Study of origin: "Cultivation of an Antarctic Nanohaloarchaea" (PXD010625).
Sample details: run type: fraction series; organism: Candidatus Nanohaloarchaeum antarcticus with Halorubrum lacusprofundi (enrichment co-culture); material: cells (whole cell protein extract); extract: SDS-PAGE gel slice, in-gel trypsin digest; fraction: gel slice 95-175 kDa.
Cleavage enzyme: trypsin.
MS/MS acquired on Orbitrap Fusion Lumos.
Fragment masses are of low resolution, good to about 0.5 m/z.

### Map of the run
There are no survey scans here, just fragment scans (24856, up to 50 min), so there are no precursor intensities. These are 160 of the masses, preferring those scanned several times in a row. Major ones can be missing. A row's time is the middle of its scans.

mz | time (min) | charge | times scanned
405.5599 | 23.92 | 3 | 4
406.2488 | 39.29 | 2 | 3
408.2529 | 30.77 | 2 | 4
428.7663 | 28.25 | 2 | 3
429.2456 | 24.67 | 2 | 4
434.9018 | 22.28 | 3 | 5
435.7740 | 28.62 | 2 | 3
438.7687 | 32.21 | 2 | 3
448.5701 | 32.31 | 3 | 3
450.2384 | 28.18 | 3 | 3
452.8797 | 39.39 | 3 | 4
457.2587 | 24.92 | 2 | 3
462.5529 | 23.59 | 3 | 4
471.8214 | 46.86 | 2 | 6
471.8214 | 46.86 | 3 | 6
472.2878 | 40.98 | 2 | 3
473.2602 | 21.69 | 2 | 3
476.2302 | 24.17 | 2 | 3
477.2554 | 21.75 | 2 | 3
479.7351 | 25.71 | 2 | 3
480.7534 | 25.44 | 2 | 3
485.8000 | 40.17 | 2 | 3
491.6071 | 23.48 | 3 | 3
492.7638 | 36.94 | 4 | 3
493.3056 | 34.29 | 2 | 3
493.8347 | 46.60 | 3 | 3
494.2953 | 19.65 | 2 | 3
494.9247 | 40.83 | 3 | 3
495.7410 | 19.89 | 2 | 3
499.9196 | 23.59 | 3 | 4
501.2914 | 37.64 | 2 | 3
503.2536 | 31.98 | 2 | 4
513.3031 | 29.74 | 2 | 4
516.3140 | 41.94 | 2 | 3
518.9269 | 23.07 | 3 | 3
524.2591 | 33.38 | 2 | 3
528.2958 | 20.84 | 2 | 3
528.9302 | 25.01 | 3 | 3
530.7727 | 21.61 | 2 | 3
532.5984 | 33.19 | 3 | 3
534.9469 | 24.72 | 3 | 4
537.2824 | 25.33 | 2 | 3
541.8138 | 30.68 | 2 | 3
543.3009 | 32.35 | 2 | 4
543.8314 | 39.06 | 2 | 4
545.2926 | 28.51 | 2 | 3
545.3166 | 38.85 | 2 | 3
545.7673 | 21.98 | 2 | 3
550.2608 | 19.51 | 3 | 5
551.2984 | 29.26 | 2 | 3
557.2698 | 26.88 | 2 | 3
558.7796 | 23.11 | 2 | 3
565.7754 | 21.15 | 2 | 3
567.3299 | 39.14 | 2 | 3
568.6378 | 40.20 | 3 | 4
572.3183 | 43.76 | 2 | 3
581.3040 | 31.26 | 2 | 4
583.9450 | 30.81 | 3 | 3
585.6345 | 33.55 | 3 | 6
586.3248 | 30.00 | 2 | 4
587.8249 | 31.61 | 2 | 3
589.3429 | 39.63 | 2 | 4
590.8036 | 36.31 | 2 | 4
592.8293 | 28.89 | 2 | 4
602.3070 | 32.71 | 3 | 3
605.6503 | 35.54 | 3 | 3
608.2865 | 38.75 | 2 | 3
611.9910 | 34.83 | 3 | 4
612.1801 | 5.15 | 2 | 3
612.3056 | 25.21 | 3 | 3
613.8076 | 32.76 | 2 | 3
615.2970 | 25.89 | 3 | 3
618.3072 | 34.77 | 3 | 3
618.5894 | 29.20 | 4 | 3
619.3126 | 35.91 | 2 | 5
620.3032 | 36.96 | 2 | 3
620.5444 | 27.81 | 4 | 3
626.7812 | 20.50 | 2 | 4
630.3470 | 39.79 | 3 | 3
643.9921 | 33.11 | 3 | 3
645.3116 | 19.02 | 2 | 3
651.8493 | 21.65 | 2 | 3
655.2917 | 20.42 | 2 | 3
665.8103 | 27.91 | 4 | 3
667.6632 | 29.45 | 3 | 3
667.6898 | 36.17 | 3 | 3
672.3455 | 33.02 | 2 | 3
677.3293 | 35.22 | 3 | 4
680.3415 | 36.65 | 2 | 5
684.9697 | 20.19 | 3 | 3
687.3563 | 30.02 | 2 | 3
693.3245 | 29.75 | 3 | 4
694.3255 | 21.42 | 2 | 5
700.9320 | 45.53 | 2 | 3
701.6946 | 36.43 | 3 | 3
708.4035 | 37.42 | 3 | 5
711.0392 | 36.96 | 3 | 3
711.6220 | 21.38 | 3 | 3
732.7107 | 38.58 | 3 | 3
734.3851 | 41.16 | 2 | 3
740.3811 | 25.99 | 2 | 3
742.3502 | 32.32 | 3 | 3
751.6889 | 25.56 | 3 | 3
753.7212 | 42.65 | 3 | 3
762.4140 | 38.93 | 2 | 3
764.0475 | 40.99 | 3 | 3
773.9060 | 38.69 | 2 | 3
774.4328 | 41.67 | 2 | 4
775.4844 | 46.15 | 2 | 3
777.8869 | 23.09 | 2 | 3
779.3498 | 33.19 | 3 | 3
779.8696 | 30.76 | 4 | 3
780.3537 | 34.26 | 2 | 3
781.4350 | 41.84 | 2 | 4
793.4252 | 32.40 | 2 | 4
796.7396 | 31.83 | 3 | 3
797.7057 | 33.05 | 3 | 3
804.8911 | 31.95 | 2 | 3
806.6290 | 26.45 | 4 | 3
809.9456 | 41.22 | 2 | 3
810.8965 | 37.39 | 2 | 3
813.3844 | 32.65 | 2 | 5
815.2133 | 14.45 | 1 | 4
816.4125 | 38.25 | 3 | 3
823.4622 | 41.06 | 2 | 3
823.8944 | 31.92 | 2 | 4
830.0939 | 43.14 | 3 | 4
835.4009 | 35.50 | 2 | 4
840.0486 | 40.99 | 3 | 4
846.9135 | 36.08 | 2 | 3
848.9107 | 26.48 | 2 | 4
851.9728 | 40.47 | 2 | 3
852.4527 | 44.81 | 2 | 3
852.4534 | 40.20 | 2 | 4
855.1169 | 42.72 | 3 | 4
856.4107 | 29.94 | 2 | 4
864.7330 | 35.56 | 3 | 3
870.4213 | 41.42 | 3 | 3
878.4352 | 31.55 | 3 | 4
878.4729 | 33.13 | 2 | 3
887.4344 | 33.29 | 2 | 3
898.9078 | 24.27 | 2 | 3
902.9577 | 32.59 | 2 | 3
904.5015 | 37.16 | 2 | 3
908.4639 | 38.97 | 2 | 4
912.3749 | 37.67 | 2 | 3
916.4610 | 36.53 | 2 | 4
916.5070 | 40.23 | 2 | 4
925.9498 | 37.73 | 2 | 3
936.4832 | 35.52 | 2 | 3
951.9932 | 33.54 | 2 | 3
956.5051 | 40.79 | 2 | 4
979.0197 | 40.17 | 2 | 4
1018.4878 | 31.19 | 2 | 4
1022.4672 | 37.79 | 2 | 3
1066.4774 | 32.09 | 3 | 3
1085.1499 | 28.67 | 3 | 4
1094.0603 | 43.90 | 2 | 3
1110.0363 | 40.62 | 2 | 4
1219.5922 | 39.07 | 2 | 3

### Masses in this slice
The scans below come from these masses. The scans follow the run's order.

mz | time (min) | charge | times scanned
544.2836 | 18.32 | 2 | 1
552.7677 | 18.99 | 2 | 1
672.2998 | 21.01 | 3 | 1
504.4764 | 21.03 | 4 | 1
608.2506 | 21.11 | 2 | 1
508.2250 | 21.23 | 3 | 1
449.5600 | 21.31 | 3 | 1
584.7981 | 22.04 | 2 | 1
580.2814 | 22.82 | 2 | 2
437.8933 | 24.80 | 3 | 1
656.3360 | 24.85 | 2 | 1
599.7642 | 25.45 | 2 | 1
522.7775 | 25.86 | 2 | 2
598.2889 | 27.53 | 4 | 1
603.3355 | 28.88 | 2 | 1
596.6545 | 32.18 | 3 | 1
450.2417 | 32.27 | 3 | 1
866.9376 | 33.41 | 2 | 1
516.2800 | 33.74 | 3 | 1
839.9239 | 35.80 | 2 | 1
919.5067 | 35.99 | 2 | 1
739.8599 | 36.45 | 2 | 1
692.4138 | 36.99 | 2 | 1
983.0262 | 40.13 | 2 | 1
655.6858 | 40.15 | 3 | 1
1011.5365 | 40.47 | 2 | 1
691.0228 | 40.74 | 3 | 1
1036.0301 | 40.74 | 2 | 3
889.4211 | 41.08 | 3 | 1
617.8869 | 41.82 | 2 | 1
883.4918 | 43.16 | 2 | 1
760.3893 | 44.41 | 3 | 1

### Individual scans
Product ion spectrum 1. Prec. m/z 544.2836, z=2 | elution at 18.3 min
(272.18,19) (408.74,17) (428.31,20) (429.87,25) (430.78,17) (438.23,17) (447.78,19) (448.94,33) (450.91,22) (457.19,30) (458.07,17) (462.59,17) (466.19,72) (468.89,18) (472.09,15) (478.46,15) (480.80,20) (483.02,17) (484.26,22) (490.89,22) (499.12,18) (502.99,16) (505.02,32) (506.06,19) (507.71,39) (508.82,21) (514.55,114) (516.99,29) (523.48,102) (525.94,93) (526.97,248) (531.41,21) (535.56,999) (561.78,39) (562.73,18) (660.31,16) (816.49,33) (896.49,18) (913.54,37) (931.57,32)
Call: RDREELNR
Certainty: likely, 75%
Marked peaks: {"428.31": "b3", "531.41": "y4", "535.56": "prec-H2O++", "816.49": "y6", "931.57": "y7"}

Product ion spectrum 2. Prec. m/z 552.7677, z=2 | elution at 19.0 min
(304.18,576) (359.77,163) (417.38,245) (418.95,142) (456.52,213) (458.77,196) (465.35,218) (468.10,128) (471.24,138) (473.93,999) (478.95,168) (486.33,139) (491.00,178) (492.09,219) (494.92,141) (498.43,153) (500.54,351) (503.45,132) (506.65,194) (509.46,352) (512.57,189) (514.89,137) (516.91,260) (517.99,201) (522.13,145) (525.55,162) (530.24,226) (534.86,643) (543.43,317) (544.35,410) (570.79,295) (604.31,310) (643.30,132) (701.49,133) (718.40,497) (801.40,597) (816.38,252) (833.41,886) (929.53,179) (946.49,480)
Call: SALDNGKDER
Certainty: confident, 99%
Marked peaks: {"304.18": "y2", "359.77": "y6++", "417.38": "y7++", "473.93": "y8++", "509.46": "y9++", "530.24": "y4-NH3 or a6", "604.31": "y5", "718.40": "y6", "801.40": "b8", "816.38": "y7-NH3", "833.41": "y7", "946.49": "y8"}

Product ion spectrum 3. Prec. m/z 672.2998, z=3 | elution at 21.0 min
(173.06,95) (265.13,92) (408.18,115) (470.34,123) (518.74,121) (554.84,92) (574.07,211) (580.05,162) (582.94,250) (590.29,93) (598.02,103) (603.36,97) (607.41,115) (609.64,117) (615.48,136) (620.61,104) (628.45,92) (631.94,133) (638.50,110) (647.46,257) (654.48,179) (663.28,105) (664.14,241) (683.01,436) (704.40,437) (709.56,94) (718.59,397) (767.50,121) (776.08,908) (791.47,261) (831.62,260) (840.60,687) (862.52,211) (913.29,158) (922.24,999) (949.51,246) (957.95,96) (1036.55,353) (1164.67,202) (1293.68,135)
Call: TAYEDAAEQSSASPHSHAR
Certainty: confident, 99%
Marked peaks: {"173.06": "b2", "470.34": "y4", "518.74": "y10++", "574.07": "y11-H2O++", "582.94": "y11++", "607.41": "y5", "638.50": "y12-H2O++", "647.46": "y12++ or b13-H2O++", "683.01": "y13++", "704.40": "y6", "709.56": "y14-H2O++", "718.59": "y14++", "776.08": "y15++", "791.47": "y7", "831.62": "y16-H2O++", "840.60": "y16++", "862.52": "y8", "922.24": "y17++", "949.51": "y9", "1036.55": "y10", "1164.67": "y11", "1293.68": "y12"}

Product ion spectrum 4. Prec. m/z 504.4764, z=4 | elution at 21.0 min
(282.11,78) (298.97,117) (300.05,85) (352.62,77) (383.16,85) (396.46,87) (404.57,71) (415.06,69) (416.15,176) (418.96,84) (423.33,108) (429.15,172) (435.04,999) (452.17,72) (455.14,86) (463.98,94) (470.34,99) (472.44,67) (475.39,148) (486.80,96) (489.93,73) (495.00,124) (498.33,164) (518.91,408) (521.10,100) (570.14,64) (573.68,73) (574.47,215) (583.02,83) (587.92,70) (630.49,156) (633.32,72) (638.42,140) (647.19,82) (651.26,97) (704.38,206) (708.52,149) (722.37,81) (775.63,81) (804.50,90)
The same neutral mass as scan 3, in a different charge state and at about the same time. Shared peaks include scan 3's y4, y6, y10++ and y11++.
Call: TAYEDAAEQSSASPHSHAR
Certainty: confident, 99%
Marked peaks: {"383.16": "y3", "396.46": "y7++", "452.17": "y4-H2O", "470.34": "y4", "475.39": "y9++", "518.91": "y10++", "583.02": "y11++", "633.32": "b6-H2O", "647.19": "y12++ or b13-H2O++", "651.26": "b6", "704.38": "y6", "722.37": "b7"}

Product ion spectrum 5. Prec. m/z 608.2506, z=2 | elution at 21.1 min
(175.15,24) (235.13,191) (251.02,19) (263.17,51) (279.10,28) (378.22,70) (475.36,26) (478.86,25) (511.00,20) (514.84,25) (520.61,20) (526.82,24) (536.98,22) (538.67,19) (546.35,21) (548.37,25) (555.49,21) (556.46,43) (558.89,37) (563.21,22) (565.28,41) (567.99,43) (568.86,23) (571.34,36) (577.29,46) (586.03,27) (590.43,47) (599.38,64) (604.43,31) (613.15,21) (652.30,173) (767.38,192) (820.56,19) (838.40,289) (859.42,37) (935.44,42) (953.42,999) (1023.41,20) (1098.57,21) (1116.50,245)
Call: VYDADSC(+57.02)TER
Certainty: confident, 99%
Marked peaks: {"175.15": "y1", "235.13": "a2", "263.17": "b2", "378.22": "b3", "546.35": "b5-H2O", "558.89": "y9++", "565.28": "y4", "599.38": "prec-H2O++", "652.30": "y5", "767.38": "y6", "838.40": "y7", "935.44": "y8-H2O", "953.42": "y8", "1023.41": "b9-H2O", "1098.57": "y9-H2O", "1116.50": "y9"}

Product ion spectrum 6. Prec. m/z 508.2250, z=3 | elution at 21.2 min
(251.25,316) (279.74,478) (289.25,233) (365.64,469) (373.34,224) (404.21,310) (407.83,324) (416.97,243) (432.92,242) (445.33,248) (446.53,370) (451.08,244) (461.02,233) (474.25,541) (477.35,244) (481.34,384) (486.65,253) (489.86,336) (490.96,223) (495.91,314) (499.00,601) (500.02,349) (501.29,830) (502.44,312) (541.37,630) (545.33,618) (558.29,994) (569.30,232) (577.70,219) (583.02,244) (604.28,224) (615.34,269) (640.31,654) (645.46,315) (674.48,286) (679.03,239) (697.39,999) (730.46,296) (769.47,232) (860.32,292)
Call: unassigned

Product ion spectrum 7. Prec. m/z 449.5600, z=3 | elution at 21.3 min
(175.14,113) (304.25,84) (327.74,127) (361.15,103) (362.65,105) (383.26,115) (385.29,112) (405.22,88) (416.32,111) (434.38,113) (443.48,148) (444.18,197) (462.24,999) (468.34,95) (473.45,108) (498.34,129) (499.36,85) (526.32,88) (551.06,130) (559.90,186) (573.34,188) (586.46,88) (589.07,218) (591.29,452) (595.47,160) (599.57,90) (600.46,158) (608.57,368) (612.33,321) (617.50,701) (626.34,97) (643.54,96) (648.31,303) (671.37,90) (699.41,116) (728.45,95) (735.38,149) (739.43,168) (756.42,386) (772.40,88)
Call: LDRLNSGEGTER
Certainty: confident, 99%
Marked peaks: {"175.14": "y1", "304.25": "y2", "385.29": "b3", "405.22": "y3", "434.38": "b8-H2O++", "443.48": "b8++", "462.24": "y4", "498.34": "b4", "559.90": "y10++", "591.29": "y5", "612.33": "b5", "617.50": "y11++", "648.31": "y6", "699.41": "b6", "735.38": "y7", "756.42": "b7"}

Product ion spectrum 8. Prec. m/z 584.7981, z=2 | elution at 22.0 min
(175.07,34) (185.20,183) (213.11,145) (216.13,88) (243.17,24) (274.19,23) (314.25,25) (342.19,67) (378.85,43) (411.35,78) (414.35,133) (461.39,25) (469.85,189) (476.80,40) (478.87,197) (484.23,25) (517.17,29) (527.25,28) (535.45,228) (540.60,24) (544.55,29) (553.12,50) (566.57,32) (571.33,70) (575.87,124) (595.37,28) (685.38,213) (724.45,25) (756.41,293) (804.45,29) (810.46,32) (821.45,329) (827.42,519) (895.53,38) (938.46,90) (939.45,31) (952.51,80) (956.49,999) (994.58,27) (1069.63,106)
Call: VLEAANC(+57.02)HVR
Certainty: confident, 99%
Marked peaks: {"175.07": "y1", "185.20": "a2", "213.11": "b2", "274.19": "y2", "314.25": "a3", "342.19": "b3", "378.85": "y6++", "411.35": "y3", "414.35": "y7++", "469.85": "y8-H2O++", "478.87": "y8++", "484.23": "b5", "535.45": "y9++", "571.33": "y4", "575.87": "prec-H2O++", "685.38": "y5", "756.41": "y6", "810.46": "y7-NH3", "827.42": "y7", "895.53": "b8", "938.46": "y8-H2O", "956.49": "y8", "994.58": "b9", "1069.63": "y9"}

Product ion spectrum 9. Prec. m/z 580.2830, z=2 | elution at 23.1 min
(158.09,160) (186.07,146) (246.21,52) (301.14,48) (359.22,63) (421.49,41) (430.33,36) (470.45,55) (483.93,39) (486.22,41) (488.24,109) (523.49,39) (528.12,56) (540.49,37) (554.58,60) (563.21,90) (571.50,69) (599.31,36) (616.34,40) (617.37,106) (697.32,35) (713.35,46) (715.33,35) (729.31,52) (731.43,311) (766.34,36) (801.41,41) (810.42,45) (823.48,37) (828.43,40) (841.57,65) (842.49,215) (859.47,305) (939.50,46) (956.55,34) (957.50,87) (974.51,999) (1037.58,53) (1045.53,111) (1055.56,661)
Call: NADQNEELVK
Certainty: likely, 80%
Also possible: NADQNEEIVK [unlikely, 20%]
Marked peaks under the best match: {"158.09": "a2", "186.07": "b2", "246.21": "y2", "301.14": "b3", "359.22": "y3", "430.33": "y7++", "488.24": "y4", "523.49": "y9++", "599.31": "y5-H2O", "617.37": "y5", "713.35": "y6-H2O", "731.43": "y6", "801.41": "b7", "841.57": "y7-H2O", "842.49": "y7-NH3", "859.47": "y7", "956.55": "y8-H2O", "957.50": "y8-NH3", "974.51": "y8", "1045.53": "y9"}

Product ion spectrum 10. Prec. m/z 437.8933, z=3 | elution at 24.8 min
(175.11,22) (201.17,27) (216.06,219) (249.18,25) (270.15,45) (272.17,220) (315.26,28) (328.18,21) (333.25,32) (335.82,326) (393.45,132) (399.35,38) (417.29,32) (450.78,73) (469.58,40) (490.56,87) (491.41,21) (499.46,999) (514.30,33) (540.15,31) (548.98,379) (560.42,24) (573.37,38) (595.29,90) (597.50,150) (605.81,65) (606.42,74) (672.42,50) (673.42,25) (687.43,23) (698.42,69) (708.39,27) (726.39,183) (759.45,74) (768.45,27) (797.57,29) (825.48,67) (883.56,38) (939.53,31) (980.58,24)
Call: TNVPDDLREPR
Certainty: confident, 99%
Marked peaks: {"175.11": "y1", "201.17": "y3++", "216.06": "b2", "272.17": "y2", "315.26": "b3", "335.82": "y5++", "393.45": "y6++", "450.78": "y7++", "490.56": "y8-H2O++ or y8-NH3++", "499.46": "y8++", "548.98": "y9++", "605.81": "y10++"}

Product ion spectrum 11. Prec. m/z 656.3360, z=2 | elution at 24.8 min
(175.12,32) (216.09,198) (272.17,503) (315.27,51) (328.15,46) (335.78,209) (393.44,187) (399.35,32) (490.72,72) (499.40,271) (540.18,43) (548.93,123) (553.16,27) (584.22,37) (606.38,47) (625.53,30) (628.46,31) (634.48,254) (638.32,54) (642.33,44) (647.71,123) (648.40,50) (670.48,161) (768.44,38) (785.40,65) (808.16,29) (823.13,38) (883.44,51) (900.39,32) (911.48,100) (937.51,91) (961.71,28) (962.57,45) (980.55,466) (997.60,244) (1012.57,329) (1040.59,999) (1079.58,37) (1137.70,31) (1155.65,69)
The same neutral mass as scan 10, in a different charge state and at about the same time. Shared peaks include that scan's b2, b3, y1, y2, y5++, y6++, y8++ and y9++.
Call: TNVPDDLREPR
Certainty: confident, 99%
Marked peaks: {"175.12": "y1", "216.09": "b2", "272.17": "y2", "315.27": "b3", "335.78": "y5++", "393.44": "y6++", "499.40": "y8++", "548.93": "y9++", "642.33": "b6", "647.71": "prec-H2O++", "670.48": "y5", "768.44": "y6-NH3", "785.40": "y6", "900.39": "y7", "911.48": "b8", "980.55": "y8-NH3", "997.60": "y8", "1012.57": "a9", "1040.59": "b9", "1079.58": "y9-NH3", "1137.70": "b10"}

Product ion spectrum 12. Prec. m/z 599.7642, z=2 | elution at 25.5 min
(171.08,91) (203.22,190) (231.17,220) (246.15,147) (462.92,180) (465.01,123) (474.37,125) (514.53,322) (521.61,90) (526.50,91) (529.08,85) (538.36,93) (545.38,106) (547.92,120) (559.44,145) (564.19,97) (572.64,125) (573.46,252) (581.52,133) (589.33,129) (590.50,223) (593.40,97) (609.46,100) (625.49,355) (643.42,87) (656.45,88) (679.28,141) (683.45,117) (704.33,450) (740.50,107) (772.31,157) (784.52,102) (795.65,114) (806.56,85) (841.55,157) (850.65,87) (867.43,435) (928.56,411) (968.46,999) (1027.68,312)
Call: TETYDDLDAR
Certainty: confident, 99%
Marked peaks: {"203.22": "a2", "231.17": "b2", "246.15": "y2", "474.37": "y4", "589.33": "y5", "704.33": "y6", "867.43": "y7", "968.46": "y8"}

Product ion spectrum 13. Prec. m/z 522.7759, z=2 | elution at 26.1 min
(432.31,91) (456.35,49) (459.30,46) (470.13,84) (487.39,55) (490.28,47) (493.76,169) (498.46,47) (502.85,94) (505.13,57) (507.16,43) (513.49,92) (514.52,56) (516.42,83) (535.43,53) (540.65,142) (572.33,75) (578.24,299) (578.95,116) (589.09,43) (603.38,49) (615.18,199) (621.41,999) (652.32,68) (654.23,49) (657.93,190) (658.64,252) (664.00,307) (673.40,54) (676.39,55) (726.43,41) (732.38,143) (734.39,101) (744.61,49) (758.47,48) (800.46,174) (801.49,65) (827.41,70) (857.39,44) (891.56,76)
Call: unidentified

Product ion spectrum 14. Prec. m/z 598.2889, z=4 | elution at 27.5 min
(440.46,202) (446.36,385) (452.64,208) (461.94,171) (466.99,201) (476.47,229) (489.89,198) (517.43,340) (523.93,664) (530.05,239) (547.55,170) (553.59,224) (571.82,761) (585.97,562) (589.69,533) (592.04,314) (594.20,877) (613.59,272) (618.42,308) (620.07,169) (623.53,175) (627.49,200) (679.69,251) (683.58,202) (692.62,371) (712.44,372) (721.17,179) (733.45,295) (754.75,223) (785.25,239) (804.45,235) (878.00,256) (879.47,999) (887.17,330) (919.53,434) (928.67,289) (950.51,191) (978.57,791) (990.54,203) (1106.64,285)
Call: EGDLRLHELEAHADADTAAEAR
Certainty: probable, 90%
Marked peaks: {"446.36": "y4", "517.43": "y5", "553.59": "b15+++", "592.04": "b16+++", "594.20": "prec-H2O++++", "618.42": "y6", "623.53": "b11-H2O++", "721.17": "y14++", "733.45": "y7", "754.75": "y21+++", "804.45": "y8", "878.00": "b16-H2O++", "887.17": "b16++", "919.53": "y9", "928.67": "b17-H2O++", "950.51": "b8", "990.54": "y10"}

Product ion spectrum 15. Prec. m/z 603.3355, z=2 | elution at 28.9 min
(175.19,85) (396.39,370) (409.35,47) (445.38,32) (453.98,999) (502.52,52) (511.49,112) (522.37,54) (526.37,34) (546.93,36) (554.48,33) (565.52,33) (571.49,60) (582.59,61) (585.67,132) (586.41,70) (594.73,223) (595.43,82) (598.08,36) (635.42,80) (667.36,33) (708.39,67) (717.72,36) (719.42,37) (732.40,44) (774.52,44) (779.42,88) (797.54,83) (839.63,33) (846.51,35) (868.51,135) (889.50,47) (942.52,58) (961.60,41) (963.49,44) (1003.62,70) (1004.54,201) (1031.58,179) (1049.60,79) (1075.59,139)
Call: LADDRLLAYR
Certainty: confident, 99%
Marked peaks: {"175.19": "y1", "396.39": "y6++", "409.35": "y3", "453.98": "y7++", "511.49": "y8++", "522.37": "y4", "546.93": "y9++", "571.49": "b5", "594.73": "prec-H2O++", "635.42": "y5", "667.36": "b6-NH3", "774.52": "y6-NH3", "779.42": "b7-H2O", "797.54": "b7", "868.51": "b8", "889.50": "y7-NH3", "1004.54": "y8-NH3", "1031.58": "b9", "1075.59": "y9-NH3"}

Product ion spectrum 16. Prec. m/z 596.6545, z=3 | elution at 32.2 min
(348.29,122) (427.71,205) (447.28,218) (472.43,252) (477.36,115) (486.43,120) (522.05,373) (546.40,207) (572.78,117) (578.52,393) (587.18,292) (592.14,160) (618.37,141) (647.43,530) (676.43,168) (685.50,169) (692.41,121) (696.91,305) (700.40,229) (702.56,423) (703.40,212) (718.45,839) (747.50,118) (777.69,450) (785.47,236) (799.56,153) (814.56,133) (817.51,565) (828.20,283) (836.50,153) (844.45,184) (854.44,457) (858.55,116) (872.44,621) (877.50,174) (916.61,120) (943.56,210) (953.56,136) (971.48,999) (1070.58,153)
Call: VERVDGESVVATVVSGGK
Certainty: confident, 99%
Marked peaks: {"348.29": "y4", "447.28": "y5", "477.36": "b9-H2O++", "486.43": "b9++", "546.40": "y6", "647.43": "y7", "700.40": "y8-H2O", "702.56": "y15++", "718.45": "y8", "785.47": "b7", "817.51": "y9", "844.45": "a8", "854.44": "b8-H2O", "872.44": "b8", "916.61": "y10", "971.48": "b9", "1070.58": "b10"}

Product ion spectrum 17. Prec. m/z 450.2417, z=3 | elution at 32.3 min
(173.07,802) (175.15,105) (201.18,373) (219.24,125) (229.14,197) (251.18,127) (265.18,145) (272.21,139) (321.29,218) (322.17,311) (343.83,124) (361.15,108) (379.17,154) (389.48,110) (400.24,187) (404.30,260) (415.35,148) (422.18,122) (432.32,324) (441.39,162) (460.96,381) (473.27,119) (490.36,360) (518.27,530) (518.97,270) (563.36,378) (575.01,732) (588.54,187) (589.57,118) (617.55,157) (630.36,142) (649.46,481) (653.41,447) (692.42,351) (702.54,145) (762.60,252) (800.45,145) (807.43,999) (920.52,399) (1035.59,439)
Call: SLLDIDEYKPR
Certainty: confident, 99%
Marked peaks: {"173.07": "a2", "175.15": "y1", "201.18": "b2", "272.21": "y2", "400.24": "y3", "404.30": "y6++", "460.96": "y7++", "518.27": "y8++", "563.36": "y4", "575.01": "y9++", "692.42": "y5", "807.43": "y6", "920.52": "y7", "1035.59": "y8"}

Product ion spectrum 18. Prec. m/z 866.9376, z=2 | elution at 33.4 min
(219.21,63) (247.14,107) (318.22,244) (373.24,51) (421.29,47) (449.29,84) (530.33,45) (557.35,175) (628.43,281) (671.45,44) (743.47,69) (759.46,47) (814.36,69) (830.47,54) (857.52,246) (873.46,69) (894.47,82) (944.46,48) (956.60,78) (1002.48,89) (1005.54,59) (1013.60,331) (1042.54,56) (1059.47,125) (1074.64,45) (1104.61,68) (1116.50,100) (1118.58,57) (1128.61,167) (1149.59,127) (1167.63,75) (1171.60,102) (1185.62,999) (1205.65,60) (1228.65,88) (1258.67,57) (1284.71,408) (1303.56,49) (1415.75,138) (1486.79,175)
Call: FVAMVGDGVNDAPALTR
Certainty: confident, 99%
Marked peaks: {"219.21": "a2", "247.14": "b2", "318.22": "b3", "421.29": "a4", "449.29": "b4", "530.33": "b5-H2O", "557.35": "y5", "628.43": "y6", "743.47": "y7", "759.46": "b8-H2O", "857.52": "y8", "956.60": "y9", "1013.60": "y10", "1128.61": "y11", "1167.63": "y12-H2O", "1185.62": "y12", "1284.71": "y13", "1415.75": "y14", "1486.79": "y15"}

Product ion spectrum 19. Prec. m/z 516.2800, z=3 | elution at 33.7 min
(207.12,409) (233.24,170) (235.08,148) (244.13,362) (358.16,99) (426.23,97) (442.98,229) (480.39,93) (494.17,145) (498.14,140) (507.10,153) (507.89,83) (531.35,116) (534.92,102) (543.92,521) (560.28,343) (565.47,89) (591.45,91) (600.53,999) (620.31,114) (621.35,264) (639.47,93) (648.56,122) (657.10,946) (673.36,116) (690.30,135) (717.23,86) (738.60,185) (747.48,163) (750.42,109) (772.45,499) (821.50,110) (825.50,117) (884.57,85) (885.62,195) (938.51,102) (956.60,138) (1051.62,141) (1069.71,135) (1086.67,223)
Call: AYILSDHGFVSLPK
Certainty: confident, 98%
Marked peaks: {"207.12": "a2", "235.08": "b2", "244.13": "y2", "426.23": "y4-H2O", "442.98": "y8++", "534.92": "y10-H2O++", "543.92": "y10++", "591.45": "y11-H2O++", "600.53": "y11++", "657.10": "y12++", "673.36": "y6-NH3", "690.30": "y6", "738.60": "y13++", "747.48": "y7", "884.57": "y8", "1086.67": "y10"}

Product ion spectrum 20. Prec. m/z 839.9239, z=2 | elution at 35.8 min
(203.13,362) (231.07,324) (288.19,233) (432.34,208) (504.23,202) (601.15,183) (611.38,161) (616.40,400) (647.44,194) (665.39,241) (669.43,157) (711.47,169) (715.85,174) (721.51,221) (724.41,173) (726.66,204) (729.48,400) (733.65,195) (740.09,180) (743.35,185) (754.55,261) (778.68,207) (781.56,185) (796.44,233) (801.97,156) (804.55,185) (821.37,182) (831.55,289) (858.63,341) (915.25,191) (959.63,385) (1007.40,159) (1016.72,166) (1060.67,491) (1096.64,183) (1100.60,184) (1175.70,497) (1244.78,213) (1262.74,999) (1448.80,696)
Call: TEGESDTTELLATIAK
Certainty: confident, 99%
Marked peaks: {"203.13": "a2", "231.07": "b2", "288.19": "b3", "432.34": "y4", "504.23": "b5", "601.15": "b6-H2O", "616.40": "y6", "711.47": "y7-H2O", "729.48": "y7", "821.37": "b8", "858.63": "y8", "959.63": "y9", "1060.67": "y10", "1175.70": "y11", "1244.78": "y12-H2O", "1262.74": "y12", "1448.80": "y14"}

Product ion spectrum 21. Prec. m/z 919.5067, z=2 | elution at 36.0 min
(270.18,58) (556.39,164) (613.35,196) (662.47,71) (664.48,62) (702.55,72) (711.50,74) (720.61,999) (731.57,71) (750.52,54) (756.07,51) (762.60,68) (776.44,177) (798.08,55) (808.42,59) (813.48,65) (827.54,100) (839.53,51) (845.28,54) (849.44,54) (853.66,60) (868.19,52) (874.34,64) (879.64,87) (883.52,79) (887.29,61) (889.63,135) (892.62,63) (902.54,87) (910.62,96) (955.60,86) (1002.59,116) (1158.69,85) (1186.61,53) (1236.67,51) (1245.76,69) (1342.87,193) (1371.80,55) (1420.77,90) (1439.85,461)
Call: LGVEPPSGVLLYGPPGTGK
Certainty: confident, 99%
Marked peaks: {"270.18": "b3", "556.39": "y6", "613.35": "y7", "662.47": "b7-H2O", "711.50": "y15-H2O++", "720.61": "y15++", "776.44": "y8", "808.42": "a9", "889.63": "y9", "910.62": "prec-H2O++", "1002.59": "y10", "1158.69": "y12", "1245.76": "y13", "1342.87": "y14", "1439.85": "y15"}

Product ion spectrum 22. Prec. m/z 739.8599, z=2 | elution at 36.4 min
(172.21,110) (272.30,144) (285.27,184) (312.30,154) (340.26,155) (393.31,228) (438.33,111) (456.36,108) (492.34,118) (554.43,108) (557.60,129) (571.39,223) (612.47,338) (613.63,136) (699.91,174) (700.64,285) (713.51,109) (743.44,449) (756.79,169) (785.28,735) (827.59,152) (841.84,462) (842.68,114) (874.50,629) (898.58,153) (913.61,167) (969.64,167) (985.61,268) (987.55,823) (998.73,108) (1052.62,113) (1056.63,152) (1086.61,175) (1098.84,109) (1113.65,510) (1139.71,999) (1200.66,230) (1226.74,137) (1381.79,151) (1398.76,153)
Call: MFNVLMGDAVEPR
Certainty: confident, 99%
Marked peaks: {"272.30": "y2", "393.31": "b3", "492.34": "b4", "554.43": "y5-NH3", "571.39": "y5", "743.44": "y7", "874.50": "y8", "969.64": "y9-H2O", "987.55": "y9", "1086.61": "y10", "1200.66": "y11"}

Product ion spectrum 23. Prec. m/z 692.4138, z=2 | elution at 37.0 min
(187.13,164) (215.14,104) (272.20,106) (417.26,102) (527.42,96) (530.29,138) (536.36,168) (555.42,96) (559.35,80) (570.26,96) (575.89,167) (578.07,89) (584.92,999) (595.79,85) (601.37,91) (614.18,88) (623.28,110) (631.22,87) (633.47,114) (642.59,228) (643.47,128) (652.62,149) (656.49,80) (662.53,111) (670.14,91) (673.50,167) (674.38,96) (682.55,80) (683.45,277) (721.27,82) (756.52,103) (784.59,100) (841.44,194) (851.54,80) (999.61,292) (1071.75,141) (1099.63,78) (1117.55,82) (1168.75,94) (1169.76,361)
Call: TLGINEIIIGVNK
Certainty: confident, 99%
Marked peaks: {"187.13": "a2", "215.14": "b2", "272.20": "b3", "417.26": "y4", "530.29": "y5", "584.92": "y11++", "643.47": "y6", "683.45": "prec-H2O++", "756.52": "y7", "999.61": "y9", "1169.76": "y11"}

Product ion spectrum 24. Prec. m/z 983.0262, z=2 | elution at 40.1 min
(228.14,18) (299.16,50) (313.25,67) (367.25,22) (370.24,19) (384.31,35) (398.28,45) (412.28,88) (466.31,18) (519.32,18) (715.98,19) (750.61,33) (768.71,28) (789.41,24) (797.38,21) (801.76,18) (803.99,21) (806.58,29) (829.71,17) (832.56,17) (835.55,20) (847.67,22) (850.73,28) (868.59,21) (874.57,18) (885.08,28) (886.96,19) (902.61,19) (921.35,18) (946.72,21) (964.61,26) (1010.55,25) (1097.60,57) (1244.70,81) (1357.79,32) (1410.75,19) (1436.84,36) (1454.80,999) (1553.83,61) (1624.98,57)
Call: VGAIAVPIFSGFGTEATATR
Certainty: confident, 99%
Marked peaks: {"313.25": "a4", "384.31": "a5", "412.28": "b5", "519.32": "y5", "789.41": "y8-NH3", "803.99": "y16-H2O++", "806.58": "y8", "850.73": "b9-H2O", "868.59": "b9", "1010.55": "y10", "1097.60": "y11", "1244.70": "y12", "1357.79": "y13", "1436.84": "y14-H2O", "1454.80": "y14", "1553.83": "y15", "1624.98": "y16"}

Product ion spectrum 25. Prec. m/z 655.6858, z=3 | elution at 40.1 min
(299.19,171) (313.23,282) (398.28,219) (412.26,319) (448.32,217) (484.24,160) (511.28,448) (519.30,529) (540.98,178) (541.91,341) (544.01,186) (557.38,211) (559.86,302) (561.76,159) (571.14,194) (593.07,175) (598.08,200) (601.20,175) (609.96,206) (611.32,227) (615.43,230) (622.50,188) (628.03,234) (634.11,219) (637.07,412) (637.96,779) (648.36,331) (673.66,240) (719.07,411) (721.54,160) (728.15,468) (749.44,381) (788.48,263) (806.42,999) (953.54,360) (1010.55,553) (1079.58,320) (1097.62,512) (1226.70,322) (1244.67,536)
The same neutral mass as scan 24, at another charge and at about the same time. Recurring here: that scan's b5, y5, y8, y10, y11 and y12.
Call: VGAIAVPIFSGFGTEATATR
Certainty: confident, 99%
Marked peaks: {"313.23": "a4", "412.26": "b5", "448.32": "y4", "511.28": "b6", "519.30": "y5", "648.36": "y6", "721.54": "b8", "728.15": "y14++", "749.44": "y7", "788.48": "y8-H2O", "806.42": "y8", "953.54": "y9", "1010.55": "y10", "1097.62": "y11", "1244.67": "y12"}

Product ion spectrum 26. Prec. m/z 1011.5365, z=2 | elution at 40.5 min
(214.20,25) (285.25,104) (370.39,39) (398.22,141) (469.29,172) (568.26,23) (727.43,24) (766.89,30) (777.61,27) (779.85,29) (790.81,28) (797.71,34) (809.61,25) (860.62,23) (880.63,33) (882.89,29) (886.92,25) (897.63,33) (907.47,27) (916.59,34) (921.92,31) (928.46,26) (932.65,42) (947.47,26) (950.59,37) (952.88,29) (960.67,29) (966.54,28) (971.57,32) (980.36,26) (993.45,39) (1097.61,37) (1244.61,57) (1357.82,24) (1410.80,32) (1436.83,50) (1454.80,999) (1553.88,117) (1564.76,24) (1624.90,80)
Call: (+57.02)-VGAIAVPIFSGFGTEATATR
Certainty: possible, 40%
Marked peaks: {"214.20": "b2", "285.25": "b3", "370.39": "a4", "398.22": "b4", "469.29": "b5", "777.61": "y15++", "860.62": "y17-H2O++", "897.63": "a9", "907.47": "b9-H2O", "993.45": "y10-NH3", "1097.61": "y11", "1244.61": "y12", "1436.83": "y14-H2O", "1454.80": "y14", "1553.88": "y15", "1624.90": "y16"}

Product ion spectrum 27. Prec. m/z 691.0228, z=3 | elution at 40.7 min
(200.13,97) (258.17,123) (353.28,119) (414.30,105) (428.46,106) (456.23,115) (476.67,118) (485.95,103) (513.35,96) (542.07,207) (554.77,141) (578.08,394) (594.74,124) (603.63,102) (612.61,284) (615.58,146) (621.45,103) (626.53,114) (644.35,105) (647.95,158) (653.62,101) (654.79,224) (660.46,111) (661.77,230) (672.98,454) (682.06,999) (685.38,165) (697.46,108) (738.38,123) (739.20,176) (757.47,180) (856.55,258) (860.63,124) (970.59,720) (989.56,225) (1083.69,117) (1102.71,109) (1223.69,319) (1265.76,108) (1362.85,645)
Call: GDEVKDIVNLASVAVVDAQE
Certainty: probable, 90%
Marked peaks: {"258.17": "y2-H2O", "485.95": "b9++", "578.08": "b11++", "612.61": "b12-H2O++", "621.45": "b12++", "644.35": "b6", "660.46": "y6", "685.38": "prec-H2O+++", "697.46": "b14-H2O++", "757.47": "b7", "856.55": "b8", "970.59": "b9", "1083.69": "b10", "1223.69": "b12-H2O"}

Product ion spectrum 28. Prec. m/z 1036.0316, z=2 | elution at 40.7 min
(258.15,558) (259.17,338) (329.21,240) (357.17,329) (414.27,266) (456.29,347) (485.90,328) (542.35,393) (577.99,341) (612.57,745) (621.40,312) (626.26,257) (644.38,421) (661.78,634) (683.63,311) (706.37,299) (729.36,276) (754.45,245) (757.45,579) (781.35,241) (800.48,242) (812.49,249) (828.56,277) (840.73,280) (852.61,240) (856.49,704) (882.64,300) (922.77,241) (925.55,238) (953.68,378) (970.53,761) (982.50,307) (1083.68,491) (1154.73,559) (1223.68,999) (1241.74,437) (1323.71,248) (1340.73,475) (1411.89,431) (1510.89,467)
Same neutral mass as scan 27, in a different charge state and at about the same time. Shared peaks include scan 27's b6, b7, b8, b9, b10, b11++ and b12++.
Call: GDEVKDIVNLASVAVVDAQE
Certainty: confident, 99%
Marked peaks: {"258.15": "y2-H2O", "329.21": "y3-H2O", "542.35": "b10++", "577.99": "b11++", "621.40": "b12++", "626.26": "b6-H2O", "644.38": "b6", "706.37": "b14++", "729.36": "a7", "757.45": "b7", "812.49": "y8-H2O", "828.56": "a8", "856.49": "b8", "970.53": "b9", "1083.68": "b10", "1154.73": "b11", "1223.68": "b12-H2O", "1241.74": "b12", "1323.71": "b13-NH3", "1340.73": "b13", "1411.89": "b14", "1510.89": "b15"}

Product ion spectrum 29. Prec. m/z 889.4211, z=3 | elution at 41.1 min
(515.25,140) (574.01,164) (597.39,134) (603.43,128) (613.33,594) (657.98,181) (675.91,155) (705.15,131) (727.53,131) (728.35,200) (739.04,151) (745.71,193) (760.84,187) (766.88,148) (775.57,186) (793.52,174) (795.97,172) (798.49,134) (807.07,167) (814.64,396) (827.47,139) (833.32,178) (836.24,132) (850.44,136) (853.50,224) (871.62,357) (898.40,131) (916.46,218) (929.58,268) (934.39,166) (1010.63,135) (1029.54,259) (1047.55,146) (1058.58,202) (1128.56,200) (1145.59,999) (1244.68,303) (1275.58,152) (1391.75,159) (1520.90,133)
Call: MAAEEATETLVEFVSEDSNPQLQK
Certainty: confident, 99%
Marked peaks: {"603.43": "b6", "613.33": "y5", "727.53": "y6", "760.84": "y13++", "795.97": "b15-H2O++", "814.64": "y7", "833.32": "b8", "916.46": "b9-H2O", "929.58": "y8", "934.39": "b9", "1029.54": "b10-H2O", "1047.55": "b10", "1058.58": "y9", "1128.56": "b11-H2O or y10-NH3", "1145.59": "y10", "1244.68": "y11", "1275.58": "b12", "1391.75": "y12", "1520.90": "y13"}

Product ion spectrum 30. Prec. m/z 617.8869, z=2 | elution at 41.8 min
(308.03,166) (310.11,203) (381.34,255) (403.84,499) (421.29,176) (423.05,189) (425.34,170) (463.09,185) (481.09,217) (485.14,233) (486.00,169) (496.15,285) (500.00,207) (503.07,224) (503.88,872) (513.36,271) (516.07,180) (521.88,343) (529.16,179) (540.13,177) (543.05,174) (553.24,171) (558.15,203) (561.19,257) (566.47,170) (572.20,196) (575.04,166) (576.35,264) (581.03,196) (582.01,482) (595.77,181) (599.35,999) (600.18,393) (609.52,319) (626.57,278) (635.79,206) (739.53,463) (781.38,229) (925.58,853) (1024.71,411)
Call: LPVWLLLQPR
Certainty: confident, 99%
Marked peaks: {"310.11": "b3", "496.15": "b4", "513.36": "y4", "626.57": "y5", "739.53": "y6", "925.58": "y7", "1024.71": "y8"}

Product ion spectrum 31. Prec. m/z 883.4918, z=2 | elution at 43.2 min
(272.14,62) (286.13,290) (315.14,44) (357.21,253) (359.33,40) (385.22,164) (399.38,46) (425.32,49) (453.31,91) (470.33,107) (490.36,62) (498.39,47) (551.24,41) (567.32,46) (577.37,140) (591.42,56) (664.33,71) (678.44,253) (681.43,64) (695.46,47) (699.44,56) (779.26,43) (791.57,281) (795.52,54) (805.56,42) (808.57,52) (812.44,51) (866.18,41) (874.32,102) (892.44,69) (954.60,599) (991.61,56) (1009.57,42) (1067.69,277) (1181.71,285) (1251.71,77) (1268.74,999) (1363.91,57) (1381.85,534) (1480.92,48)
Call: LGDVLSNLYLTSMVLK
Certainty: confident, 99%
Marked peaks: {"286.13": "b3", "357.21": "a4", "359.33": "y3", "385.22": "b4", "470.33": "a5", "490.36": "y4", "498.39": "b5", "567.32": "b6-H2O", "577.37": "y5", "591.42": "y10++", "678.44": "y6", "681.43": "b7-H2O", "699.44": "b7", "791.57": "y7", "795.52": "b8-NH3", "812.44": "b8", "874.32": "prec-H2O++", "954.60": "y8", "1067.69": "y9", "1181.71": "y10", "1251.71": "y11-NH3", "1268.74": "y11", "1363.91": "y12-H2O", "1381.85": "y12", "1480.92": "y13"}

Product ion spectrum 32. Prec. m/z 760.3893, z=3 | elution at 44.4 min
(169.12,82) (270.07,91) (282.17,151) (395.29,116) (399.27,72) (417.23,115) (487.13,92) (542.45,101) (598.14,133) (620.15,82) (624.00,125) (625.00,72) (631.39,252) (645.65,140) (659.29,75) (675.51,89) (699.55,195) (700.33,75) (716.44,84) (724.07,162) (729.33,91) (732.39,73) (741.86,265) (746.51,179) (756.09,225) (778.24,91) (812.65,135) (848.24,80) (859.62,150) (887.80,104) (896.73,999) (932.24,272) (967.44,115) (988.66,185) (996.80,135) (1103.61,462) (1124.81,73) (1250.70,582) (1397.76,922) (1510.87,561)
Call: ASEEAPAIIFFDEIDSIAGKR
Certainty: confident, 99%
Marked peaks: {"399.27": "b4-H2O", "417.23": "b4", "598.14": "y16+++", "631.39": "y6", "699.55": "y12++", "746.51": "y7", "756.09": "y13++", "812.65": "y14++", "848.24": "y15++", "859.62": "y8", "896.73": "y16++", "932.24": "y17++", "988.66": "y9", "996.80": "y18++", "1103.61": "y10", "1250.70": "y11", "1397.76": "y12", "1510.87": "y13"}

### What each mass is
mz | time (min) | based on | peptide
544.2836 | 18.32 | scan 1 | RDREELNR (uncertain)
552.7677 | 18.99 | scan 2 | SALDNGKDER
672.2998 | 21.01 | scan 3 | TAYEDAAEQSSASPHSHAR
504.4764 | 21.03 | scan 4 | TAYEDAAEQSSASPHSHAR
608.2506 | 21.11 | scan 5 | VYDADSC(+57.02)TER
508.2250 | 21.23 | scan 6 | unassigned
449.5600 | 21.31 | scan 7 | LDRLNSGEGTER
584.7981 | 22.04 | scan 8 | VLEAANC(+57.02)HVR
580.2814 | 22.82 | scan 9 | NADQNEELVK (I or L uncertain)
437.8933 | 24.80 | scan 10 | TNVPDDLREPR
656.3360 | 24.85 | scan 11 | TNVPDDLREPR
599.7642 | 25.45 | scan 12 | TETYDDLDAR
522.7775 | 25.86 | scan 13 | unassigned
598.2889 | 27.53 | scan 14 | EGDLRLHELEAHADADTAAEAR
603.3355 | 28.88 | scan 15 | LADDRLLAYR
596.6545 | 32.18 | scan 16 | VERVDGESVVATVVSGGK
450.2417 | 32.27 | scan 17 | SLLDIDEYKPR
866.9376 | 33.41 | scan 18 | FVAMVGDGVNDAPALTR
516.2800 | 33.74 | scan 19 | AYILSDHGFVSLPK
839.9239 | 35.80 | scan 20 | TEGESDTTELLATIAK
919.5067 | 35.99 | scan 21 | LGVEPPSGVLLYGPPGTGK
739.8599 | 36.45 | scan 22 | MFNVLMGDAVEPR
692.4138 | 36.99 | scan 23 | TLGINEIIIGVNK
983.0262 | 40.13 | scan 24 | VGAIAVPIFSGFGTEATATR
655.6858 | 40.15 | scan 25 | VGAIAVPIFSGFGTEATATR
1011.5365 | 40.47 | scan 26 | (+57.02)-VGAIAVPIFSGFGTEATATR (only a guess)
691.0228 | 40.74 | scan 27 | GDEVKDIVNLASVAVVDAQE
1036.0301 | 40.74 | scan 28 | GDEVKDIVNLASVAVVDAQE
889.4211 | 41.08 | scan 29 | MAAEEATETLVEFVSEDSNPQLQK
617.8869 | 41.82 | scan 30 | LPVWLLLQPR
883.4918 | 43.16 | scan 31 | LGDVLSNLYLTSMVLK
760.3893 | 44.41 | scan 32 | ASEEAPAIIFFDEIDSIAGKR